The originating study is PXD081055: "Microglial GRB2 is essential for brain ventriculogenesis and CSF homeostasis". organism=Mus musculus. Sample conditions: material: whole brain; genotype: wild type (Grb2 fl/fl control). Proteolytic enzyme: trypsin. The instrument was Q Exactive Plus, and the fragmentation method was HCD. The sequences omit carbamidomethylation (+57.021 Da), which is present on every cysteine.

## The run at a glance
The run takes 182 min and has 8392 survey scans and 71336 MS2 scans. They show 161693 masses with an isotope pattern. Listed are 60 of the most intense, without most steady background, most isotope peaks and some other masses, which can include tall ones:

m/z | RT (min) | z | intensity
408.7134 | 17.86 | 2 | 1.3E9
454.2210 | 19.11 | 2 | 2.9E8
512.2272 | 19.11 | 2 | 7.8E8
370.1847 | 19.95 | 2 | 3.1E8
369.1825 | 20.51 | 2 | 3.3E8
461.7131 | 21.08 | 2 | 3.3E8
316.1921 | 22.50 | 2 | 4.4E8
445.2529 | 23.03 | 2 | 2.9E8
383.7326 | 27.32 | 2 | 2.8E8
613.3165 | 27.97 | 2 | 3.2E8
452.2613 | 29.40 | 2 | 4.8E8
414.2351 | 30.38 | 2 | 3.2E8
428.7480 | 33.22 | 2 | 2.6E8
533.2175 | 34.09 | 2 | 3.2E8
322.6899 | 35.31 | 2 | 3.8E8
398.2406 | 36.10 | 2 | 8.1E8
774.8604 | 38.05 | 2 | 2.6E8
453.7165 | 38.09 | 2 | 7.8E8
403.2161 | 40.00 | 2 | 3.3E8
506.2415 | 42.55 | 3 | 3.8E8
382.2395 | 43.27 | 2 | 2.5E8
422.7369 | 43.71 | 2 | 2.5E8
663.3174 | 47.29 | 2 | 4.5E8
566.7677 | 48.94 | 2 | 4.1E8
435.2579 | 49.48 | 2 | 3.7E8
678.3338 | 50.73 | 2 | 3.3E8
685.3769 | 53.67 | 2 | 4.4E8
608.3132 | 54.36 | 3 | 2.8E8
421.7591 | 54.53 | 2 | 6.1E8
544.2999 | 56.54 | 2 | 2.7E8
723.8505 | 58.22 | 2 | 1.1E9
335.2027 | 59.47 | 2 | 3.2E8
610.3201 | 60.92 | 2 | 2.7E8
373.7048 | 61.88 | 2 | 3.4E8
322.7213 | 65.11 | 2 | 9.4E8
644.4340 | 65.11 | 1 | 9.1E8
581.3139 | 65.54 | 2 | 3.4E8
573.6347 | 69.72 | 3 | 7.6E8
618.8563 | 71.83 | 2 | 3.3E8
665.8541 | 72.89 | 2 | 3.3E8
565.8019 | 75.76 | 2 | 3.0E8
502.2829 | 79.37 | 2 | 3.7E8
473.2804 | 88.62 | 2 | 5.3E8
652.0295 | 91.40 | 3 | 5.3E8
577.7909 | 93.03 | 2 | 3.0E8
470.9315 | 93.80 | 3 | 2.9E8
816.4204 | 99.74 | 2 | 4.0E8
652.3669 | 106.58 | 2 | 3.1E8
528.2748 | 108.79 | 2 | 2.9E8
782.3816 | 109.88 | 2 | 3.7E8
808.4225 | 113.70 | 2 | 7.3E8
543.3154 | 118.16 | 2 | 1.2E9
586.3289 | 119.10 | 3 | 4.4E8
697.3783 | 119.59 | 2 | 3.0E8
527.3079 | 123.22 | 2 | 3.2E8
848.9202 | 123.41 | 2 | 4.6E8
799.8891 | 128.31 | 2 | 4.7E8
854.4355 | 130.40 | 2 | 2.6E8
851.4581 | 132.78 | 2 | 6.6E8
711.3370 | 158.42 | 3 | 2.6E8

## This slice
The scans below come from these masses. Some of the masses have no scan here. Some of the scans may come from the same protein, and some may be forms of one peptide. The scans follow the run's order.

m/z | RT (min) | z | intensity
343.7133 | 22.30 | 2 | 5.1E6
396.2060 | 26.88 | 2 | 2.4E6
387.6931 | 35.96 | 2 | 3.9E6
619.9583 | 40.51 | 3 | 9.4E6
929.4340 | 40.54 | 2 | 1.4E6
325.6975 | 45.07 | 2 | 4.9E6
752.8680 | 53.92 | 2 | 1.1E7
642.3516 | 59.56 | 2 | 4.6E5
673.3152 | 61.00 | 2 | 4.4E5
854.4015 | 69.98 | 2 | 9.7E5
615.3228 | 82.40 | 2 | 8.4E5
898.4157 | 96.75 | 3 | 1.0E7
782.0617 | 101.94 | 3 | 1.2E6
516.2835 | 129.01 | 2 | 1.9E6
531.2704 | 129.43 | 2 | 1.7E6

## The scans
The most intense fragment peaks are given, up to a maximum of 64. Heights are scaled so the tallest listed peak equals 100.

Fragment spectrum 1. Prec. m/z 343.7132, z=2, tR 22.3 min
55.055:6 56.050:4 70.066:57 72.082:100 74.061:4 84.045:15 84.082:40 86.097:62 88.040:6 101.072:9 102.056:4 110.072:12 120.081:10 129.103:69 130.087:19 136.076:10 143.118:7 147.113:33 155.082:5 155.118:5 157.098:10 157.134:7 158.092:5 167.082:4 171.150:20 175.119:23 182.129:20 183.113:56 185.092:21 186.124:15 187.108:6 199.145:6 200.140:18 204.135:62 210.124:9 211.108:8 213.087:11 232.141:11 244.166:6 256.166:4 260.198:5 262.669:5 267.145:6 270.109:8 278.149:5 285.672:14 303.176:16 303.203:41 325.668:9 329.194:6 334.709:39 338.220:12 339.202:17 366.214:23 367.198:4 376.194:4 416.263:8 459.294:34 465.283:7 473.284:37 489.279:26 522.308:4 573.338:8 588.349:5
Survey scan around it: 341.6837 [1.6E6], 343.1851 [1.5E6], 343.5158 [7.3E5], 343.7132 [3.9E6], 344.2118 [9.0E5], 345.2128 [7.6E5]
Likeliest peptide: QVGVVGK
Posterior probability: 0.99
Fragment assignments: 147.113 = y1, 204.135 = y2, 303.203 = y3, 459.294 = y5, 129.103 = y1-H2O, 130.087 = y1-NH3, 186.124 = y2-H2O, 187.108 = y2-NH3, 210.124 = b2-H2O, 211.108 = b2-NH3, 267.145 = b3-H2O, 366.214 = b4-H2O, 367.198 = b4-NH3, 465.283 = b5-H2O, 522.308 = b6-H2O, 101.072 = a1, 200.140 = a2, 334.709 = parent-H2O²⁺, 256.166 = internal-VGV, 72.082 = V immonium, 84.045 = Q-NH3 immonium, 84.082 = K-NH3 immonium

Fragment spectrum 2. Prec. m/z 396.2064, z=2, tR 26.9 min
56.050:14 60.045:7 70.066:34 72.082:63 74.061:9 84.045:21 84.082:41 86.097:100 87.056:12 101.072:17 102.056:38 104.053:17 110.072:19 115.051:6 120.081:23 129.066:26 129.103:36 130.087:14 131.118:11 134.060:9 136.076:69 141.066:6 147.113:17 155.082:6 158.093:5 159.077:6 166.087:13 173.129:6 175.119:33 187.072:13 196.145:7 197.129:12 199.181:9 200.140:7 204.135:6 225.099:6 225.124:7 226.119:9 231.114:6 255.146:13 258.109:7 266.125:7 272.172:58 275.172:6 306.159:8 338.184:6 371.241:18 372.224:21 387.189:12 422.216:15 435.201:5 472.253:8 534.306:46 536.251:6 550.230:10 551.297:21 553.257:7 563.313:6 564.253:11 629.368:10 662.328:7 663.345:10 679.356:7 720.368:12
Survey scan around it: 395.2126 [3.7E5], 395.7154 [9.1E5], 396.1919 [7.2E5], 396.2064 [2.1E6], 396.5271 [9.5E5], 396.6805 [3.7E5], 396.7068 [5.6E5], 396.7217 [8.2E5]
Likeliest peptide: AGEYVPR
Posterior probability: 0.99
Fragment assignments: 175.119 = y1, 272.172 = y2, 371.241 = y3, 534.306 = y4, 663.345 = y5, 720.368 = y6, 129.066 = b2, 258.109 = b3, 158.093 = y1-NH3, 255.146 = y2-NH3, 101.072 = a2, 70.066 = P immonium, 72.082 = V immonium, 84.045 = E-H2O immonium, 102.056 = E immonium, 136.076 = Y immonium

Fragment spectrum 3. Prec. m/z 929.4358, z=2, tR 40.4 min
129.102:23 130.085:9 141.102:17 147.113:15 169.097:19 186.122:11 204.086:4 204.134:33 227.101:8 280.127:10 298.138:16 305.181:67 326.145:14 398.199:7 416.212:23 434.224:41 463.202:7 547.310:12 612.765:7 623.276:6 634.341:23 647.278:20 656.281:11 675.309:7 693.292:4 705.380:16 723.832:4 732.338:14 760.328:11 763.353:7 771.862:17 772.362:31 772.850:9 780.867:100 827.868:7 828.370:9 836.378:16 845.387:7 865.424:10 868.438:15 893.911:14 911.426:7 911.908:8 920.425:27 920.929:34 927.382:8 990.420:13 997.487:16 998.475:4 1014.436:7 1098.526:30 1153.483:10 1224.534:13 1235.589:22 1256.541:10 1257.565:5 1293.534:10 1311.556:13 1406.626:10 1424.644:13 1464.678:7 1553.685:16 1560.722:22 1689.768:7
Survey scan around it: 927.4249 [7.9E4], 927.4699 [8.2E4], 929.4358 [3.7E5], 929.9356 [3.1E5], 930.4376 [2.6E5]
Likeliest peptide: APEPNNHTEYASIETGK
Posterior probability: 0.99
Fragment assignments: 147.113 = y1, 204.134 = y2, 305.181 = y3, 434.224 = y4, 547.310 = y5, 634.341 = y6, 705.380 = y7, 868.438 = y8, 997.487 = y9, 1098.526 = y10, 1235.589 = y11, 675.309 = y12²⁺, 732.338 = y13²⁺, 1560.722 = y14, 780.867 = y14²⁺, 1689.768 = y15, 845.387 = y15²⁺, 893.911 = y16²⁺, 169.097 = b2, 298.138 = b3, 623.276 = b6, 760.328 = b7, 990.420 = b9, 1153.483 = b10, 1224.534 = b11, 612.765 = b11²⁺, 1311.556 = b12, 656.281 = b12²⁺, 1424.644 = b13, 1553.685 = b14, 827.868 = b15²⁺, 129.102 = y1-H2O, 130.085 = y1-NH3, 186.122 = y2-H2O, 416.212 = y4-H2O, 723.832 = y13-NH3²⁺, 771.862 = y14-H2O²⁺, 772.362 = y14-NH3²⁺, 836.378 = y15-H2O²⁺, 280.127 = b3-H2O, 1293.534 = b12-H2O, 647.278 = b12-H2O²⁺, 1406.626 = b13-H2O, 141.102 = a2, 920.425 = parent-H2O²⁺, 920.929 = parent-NH3²⁺, 227.101 = internal-PE, 326.145 = internal-PNN, 463.202 = internal-PNNH, 693.292 = internal-PNNHTE, 828.370 = b15²⁺ isotope

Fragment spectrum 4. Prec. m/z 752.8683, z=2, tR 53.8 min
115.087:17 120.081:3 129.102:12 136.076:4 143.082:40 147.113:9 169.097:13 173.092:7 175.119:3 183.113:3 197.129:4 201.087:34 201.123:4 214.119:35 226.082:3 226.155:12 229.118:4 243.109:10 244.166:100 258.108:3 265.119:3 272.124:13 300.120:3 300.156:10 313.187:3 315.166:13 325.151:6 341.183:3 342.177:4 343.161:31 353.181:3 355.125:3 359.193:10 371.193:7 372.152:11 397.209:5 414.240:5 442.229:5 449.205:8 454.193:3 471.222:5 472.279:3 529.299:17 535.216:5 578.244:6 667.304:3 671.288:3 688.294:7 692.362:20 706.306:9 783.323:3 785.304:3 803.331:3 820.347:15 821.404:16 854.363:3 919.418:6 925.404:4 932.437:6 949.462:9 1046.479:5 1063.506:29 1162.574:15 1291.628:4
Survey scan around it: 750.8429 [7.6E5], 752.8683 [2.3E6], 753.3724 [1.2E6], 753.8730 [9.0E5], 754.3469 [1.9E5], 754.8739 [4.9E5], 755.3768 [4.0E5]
Likeliest peptide: AAAEVNQEYGLDPK
Posterior probability: 0.99
Fragment assignments: 147.113 = y1, 244.166 = y2, 359.193 = y3, 472.279 = y4, 529.299 = y5, 692.362 = y6, 821.404 = y7, 949.462 = y8, 1063.506 = y9, 1162.574 = y10, 1291.628 = y11, 143.082 = b2, 214.119 = b3, 343.161 = b4, 442.229 = b5, 129.102 = y1-H2O, 226.155 = y2-H2O, 341.183 = y3-H2O, 932.437 = y8-NH3, 1046.479 = y9-NH3, 325.151 = b4-H2O, 667.304 = b7-NH3, 115.087 = a2, 315.166 = a4, 173.092 = internal-AE-CO, 201.087 = internal-AE, 201.123 = internal-EV-CO, 229.118 = internal-EV, 243.109 = internal-NQ, 258.108 = internal-QE, 272.124 = internal-AAE, 300.156 = internal-AEV, 342.177 = internal-VNQ, 371.193 = internal-AAEV, 372.152 = internal-NQE, 449.205 = internal-YGLD, 471.222 = internal-EVNQ, 535.216 = internal-NQEY, 136.076 = Y immonium

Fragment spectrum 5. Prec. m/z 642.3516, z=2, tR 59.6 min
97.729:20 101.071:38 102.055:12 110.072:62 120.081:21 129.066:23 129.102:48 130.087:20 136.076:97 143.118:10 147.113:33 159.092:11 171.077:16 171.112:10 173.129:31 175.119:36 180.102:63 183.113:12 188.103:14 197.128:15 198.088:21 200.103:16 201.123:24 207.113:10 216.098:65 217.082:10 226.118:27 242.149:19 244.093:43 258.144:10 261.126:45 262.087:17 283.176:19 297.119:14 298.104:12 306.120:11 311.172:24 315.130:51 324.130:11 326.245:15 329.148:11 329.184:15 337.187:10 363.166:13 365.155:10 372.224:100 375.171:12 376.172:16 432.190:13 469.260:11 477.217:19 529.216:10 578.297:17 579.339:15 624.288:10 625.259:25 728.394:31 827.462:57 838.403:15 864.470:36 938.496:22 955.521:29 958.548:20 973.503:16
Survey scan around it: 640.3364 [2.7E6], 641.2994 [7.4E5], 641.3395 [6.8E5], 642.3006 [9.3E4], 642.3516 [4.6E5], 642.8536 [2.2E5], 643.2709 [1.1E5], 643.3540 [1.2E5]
Likeliest peptide: GASLQVDQLPQK
Posterior probability: 0.99
Fragment assignments: 147.113 = y1, 372.224 = y3, 728.394 = y6, 827.462 = y7, 955.521 = y8, 129.066 = b2, 216.098 = b3, 329.184 = b4, 129.102 = y1-H2O, 130.087 = y1-NH3, 258.144 = y2-NH3, 938.496 = y8-NH3, 469.260 = y8-H2O²⁺, 198.088 = b3-H2O, 311.172 = b4-H2O, 101.071 = a2, 188.103 = a3

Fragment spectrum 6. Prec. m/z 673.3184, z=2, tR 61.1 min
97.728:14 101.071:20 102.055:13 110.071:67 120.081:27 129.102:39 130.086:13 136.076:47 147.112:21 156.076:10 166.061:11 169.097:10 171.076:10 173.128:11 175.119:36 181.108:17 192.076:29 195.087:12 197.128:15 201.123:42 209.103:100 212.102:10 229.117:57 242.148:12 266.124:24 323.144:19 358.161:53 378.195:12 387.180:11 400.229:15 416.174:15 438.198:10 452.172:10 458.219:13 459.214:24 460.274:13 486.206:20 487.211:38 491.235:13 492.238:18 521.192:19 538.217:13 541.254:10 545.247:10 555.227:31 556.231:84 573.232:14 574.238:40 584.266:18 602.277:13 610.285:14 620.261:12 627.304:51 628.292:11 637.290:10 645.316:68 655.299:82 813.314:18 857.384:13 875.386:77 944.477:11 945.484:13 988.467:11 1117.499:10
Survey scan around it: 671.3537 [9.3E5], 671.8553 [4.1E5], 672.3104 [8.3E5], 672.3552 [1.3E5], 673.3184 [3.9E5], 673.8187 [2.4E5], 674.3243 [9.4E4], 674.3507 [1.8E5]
Likeliest peptide: VEEIPENDSWK
Posterior probability: 0.90
Fragment assignments: 147.112 = y1, 875.386 = y7, 438.198 = y7²⁺, 988.467 = y8, 1117.499 = y9, 229.117 = b2, 358.161 = b3, 129.102 = y1-H2O, 130.086 = y1-NH3, 857.384 = y7-H2O, 201.123 = a2, 102.055 = E immonium

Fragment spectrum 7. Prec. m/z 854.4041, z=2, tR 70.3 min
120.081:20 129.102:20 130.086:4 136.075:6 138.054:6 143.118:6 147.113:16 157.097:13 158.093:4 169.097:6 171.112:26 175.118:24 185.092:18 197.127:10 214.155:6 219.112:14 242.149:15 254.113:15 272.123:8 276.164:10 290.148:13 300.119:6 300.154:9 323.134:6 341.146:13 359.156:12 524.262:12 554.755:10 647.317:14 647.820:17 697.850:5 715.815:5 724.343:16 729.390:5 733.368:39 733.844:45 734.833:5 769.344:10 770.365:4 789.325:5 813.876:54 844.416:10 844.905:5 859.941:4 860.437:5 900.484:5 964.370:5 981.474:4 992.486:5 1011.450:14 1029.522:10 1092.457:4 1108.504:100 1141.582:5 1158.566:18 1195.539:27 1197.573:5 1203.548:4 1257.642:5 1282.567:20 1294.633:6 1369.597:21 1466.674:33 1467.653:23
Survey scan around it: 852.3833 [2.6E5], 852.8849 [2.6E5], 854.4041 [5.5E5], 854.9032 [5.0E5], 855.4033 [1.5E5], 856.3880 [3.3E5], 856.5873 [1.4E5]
Likeliest peptide: VAAPSSSPSAEAEYWR
Posterior probability: 0.99
Fragment assignments: 175.118 = y1, 524.262 = y3, 724.343 = y5, 1011.450 = y8, 1108.504 = y9, 554.755 = y9²⁺, 1195.539 = y10, 1282.567 = y11, 1369.597 = y12, 769.344 = y14²⁺, 171.112 = b2, 242.149 = b3, 158.093 = y1-NH3, 143.118 = a2, 214.155 = a3, 157.097 = internal-PS-CO, 169.097 = internal-AP, 185.092 = internal-PS, 254.113 = internal-PSS-H2O, 272.123 = internal-PSS, 359.156 = internal-PSSS, 136.075 = Y immonium

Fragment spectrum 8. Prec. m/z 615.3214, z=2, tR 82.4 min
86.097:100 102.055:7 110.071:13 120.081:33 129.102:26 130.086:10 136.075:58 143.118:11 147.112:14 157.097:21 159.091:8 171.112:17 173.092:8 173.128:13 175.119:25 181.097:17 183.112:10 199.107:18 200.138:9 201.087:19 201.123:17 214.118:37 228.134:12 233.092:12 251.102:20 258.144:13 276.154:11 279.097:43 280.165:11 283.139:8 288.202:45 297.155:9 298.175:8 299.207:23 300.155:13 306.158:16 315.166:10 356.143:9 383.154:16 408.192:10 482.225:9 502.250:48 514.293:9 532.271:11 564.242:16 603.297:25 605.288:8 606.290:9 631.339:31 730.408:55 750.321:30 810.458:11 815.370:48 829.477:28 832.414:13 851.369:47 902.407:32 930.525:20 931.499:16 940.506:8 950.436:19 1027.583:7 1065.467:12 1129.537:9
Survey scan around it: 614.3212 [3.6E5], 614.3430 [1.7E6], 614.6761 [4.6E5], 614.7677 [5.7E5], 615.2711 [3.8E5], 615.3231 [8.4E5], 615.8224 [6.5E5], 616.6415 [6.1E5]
Likeliest peptide: DSPTVVVEDLR
Posterior probability: 0.99
Fragment assignments: 175.119 = y1, 288.202 = y2, 532.271 = y4, 631.339 = y5, 730.408 = y6, 829.477 = y7, 930.525 = y8, 1027.583 = y9, 514.293 = y9²⁺, 383.154 = b4-H2O, 482.225 = b5-H2O, 280.165 = internal-PTV-H2O, 298.175 = internal-PTV, 86.097 = L/I immonium, 102.055 = E immonium

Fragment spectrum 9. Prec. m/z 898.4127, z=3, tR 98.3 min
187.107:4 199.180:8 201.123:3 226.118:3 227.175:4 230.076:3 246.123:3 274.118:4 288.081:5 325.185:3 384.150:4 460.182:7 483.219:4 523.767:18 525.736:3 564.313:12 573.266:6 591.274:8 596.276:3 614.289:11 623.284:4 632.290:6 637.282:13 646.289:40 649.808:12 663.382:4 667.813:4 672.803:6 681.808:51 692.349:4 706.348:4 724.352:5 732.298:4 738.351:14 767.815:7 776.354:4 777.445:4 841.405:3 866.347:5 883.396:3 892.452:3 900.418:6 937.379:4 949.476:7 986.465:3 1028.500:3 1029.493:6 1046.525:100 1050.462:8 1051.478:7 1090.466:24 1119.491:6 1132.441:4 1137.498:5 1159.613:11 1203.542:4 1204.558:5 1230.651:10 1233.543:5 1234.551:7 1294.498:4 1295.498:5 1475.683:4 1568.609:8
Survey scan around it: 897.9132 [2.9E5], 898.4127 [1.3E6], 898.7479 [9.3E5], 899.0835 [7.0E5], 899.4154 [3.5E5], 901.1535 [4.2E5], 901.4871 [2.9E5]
Likeliest peptide: LSPGPSMDAGHSGSAEDRQPLPNTDR selected as M+1
Posterior probability: 0.25
Next best: LSPGPSMDAGHSGSAEDRQPLPN[Deamidated]TDR (prob. 0.15); LSPGPSMDAGHSGSAEDRQ[Deamidated]PLPNTDR (prob. 0.05)
Deamidation and a 13C precursor both add about 1 Da.
Fragment assignments, assuming the first: 706.348 = y12²⁺, 201.123 = b2, 1050.462 = b11, 525.736 = b11²⁺, 1137.498 = b12, 1119.491 = b12-H2O

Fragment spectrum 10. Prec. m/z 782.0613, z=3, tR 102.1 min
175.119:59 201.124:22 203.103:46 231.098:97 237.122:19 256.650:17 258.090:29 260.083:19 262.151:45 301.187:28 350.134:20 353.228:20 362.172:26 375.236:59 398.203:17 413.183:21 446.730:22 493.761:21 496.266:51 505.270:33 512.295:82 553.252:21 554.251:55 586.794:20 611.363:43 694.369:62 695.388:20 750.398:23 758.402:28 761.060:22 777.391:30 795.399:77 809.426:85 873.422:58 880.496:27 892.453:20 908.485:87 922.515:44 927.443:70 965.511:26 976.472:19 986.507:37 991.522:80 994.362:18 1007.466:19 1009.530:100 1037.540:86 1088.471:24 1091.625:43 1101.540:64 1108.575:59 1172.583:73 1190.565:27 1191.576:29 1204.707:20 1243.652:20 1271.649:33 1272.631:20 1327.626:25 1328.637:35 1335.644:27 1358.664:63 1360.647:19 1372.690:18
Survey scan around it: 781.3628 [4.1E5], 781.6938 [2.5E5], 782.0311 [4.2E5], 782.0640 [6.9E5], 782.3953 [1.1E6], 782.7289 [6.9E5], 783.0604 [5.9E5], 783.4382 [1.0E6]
Likeliest peptide: VPRPEDTLTYADLDM[Oxidation]VHLSR
Posterior probability: 0.99
Fragment assignments: 175.119 = y1, 262.151 = y2, 375.236 = y3, 512.295 = y4, 256.650 = y4²⁺, 611.363 = y5, 758.402 = y6, 873.422 = y7, 986.507 = y8, 493.761 = y8²⁺, 1101.540 = y9, 1335.644 = y11, 353.228 = b3, 795.399 = b7, 398.203 = b7²⁺, 908.485 = b8, 1009.530 = b9, 505.270 = b9²⁺, 1172.583 = b10, 586.794 = b10²⁺, 1243.652 = b11, 1358.664 = b12, 809.426 = y7-CH4SO, 922.515 = y8-CH4SO, 1037.540 = y9-CH4SO, 1108.575 = y10-CH4SO, 1372.690 = y12-CH4SO, 777.391 = b7-H2O, 991.522 = b9-H2O, 496.266 = b9-H2O²⁺, 976.472 = b17-H2O²⁺, 880.496 = a8, 201.124 = internal-LS, 350.134 = internal-YAD

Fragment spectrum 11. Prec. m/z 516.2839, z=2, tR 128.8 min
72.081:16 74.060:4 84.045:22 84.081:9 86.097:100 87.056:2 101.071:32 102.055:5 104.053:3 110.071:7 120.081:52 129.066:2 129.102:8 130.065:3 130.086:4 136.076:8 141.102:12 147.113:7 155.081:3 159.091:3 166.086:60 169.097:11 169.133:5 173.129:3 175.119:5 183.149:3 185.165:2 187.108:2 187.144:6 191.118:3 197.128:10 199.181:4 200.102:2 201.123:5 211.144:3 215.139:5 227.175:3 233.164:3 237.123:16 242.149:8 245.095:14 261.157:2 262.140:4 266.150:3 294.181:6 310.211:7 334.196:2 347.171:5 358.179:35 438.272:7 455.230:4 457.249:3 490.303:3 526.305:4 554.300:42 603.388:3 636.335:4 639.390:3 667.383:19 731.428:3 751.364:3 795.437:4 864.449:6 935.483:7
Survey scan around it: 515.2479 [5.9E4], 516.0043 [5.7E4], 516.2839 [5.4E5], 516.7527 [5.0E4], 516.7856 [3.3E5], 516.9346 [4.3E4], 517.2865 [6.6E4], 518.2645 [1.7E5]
Likeliest peptide: M[Oxidation]PIPVIQAF
Posterior probability: 0.99
Fragment assignments: 166.086 = y1, 237.123 = y2, 245.095 = b2, 358.179 = b3, 455.230 = b4, 554.300 = b5, 667.383 = b6, 795.437 = b7, 347.171 = y3-H2O, 294.181 = b3-CH4SO, 490.303 = b5-CH4SO, 603.388 = b6-CH4SO, 526.305 = a5, 639.390 = a6, 169.133 = internal-PV-CO, 183.149 = internal-PI-CO, 197.128 = internal-PV, 200.102 = internal-QA, 211.144 = internal-PI, 242.149 = internal-IQ, 310.211 = internal-IPV, 438.272 = internal-PVIQ, 72.081 = V immonium, 84.045 = Q-NH3 immonium, 86.097 = L/I immonium, 101.071 = Q immonium, 104.053 = M immonium, 120.081 = F immonium

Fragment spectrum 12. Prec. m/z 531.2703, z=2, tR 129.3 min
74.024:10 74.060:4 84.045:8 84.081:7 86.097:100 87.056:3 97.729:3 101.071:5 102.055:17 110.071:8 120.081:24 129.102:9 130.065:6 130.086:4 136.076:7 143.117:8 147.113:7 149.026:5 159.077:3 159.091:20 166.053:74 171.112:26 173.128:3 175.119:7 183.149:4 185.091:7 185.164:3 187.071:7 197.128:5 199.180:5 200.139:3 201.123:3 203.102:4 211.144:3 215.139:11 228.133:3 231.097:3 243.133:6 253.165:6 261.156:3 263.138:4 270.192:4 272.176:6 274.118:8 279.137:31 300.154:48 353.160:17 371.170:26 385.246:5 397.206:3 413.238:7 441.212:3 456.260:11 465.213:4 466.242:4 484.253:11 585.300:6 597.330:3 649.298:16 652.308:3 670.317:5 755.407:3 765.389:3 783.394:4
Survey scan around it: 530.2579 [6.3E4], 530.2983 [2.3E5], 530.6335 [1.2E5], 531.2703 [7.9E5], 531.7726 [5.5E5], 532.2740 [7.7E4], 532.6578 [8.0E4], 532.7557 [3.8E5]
Likeliest peptide: LGELPSWIM[Oxidation]
Posterior probability: 0.99
Fragment assignments: 166.053 = y1, 279.137 = y2, 465.213 = y3, 649.298 = y5, 171.112 = b2, 300.154 = b3, 413.238 = b4, 597.330 = b6, 783.394 = b7, 215.139 = y2-CH4SO, 585.300 = y5-CH4SO, 765.389 = b7-H2O, 143.117 = a2, 385.246 = a4, 755.407 = a7, 159.077 = internal-GE-CO, 183.149 = internal-LP-CO, 185.091 = internal-PS, 187.071 = internal-GE, 211.144 = internal-LP, 243.133 = internal-EL, 274.118 = internal-SW, 353.160 = internal-PSW-H2O, 371.170 = internal-PSW, 397.206 = internal-GELP, 484.253 = internal-LPSW, 84.045 = E-H2O immonium, 86.097 = L/I immonium, 102.055 = E immonium, 159.091 = W immonium

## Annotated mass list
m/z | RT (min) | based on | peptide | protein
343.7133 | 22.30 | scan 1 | QVGVVGK | Aco1
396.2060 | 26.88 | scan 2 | AGEYVPR | Sirpa
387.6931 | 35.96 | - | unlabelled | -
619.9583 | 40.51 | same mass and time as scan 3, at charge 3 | APEPNNHTEYASIETGK | Sirpa
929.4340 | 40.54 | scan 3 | APEPNNHTEYASIETGK | Sirpa
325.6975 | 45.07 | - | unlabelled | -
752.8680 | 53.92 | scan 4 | AAAEVNQEYGLDPK | Fh
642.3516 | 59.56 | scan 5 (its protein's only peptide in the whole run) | GASLQVDQLPQK | Cntnap3 (rests on one peptide)
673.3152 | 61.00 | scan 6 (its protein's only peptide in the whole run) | VEEIPENDSWK | Fut11 (rests on one peptide)
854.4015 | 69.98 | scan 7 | VAAPSSSPSAEAEYWR | Arfgef3
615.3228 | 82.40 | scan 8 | DSPTVVVEDLR | Acap2
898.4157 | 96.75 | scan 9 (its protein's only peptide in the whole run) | LSPGPSMDAGHSGSAEDRQPLPNTDR selected as M+1 (only a guess) | Cntnap3, if the peptide is right (rests on one peptide)
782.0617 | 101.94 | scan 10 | VPRPEDTLTYADLDM[Oxidation]VHLSR | Sirpa
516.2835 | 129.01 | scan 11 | M[Oxidation]PIPVIQAF | Fh
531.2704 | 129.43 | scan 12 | LGELPSWIM[Oxidation] | Atp5mf

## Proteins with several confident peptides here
- Scans 2, 3 and 10: 3 peptides of Tyrosine-protein phosphatase non-receptor type substrate 1 (Sirpa, P97797). These scans cover residues 83-89 and 455-491 of its 513 residues.
- Scans 4 and 11: 2 peptides of Fumarate hydratase, mitochondrial (Fh, P97807). These scans cover residues 85-93 and 99-112 of its 507 residues.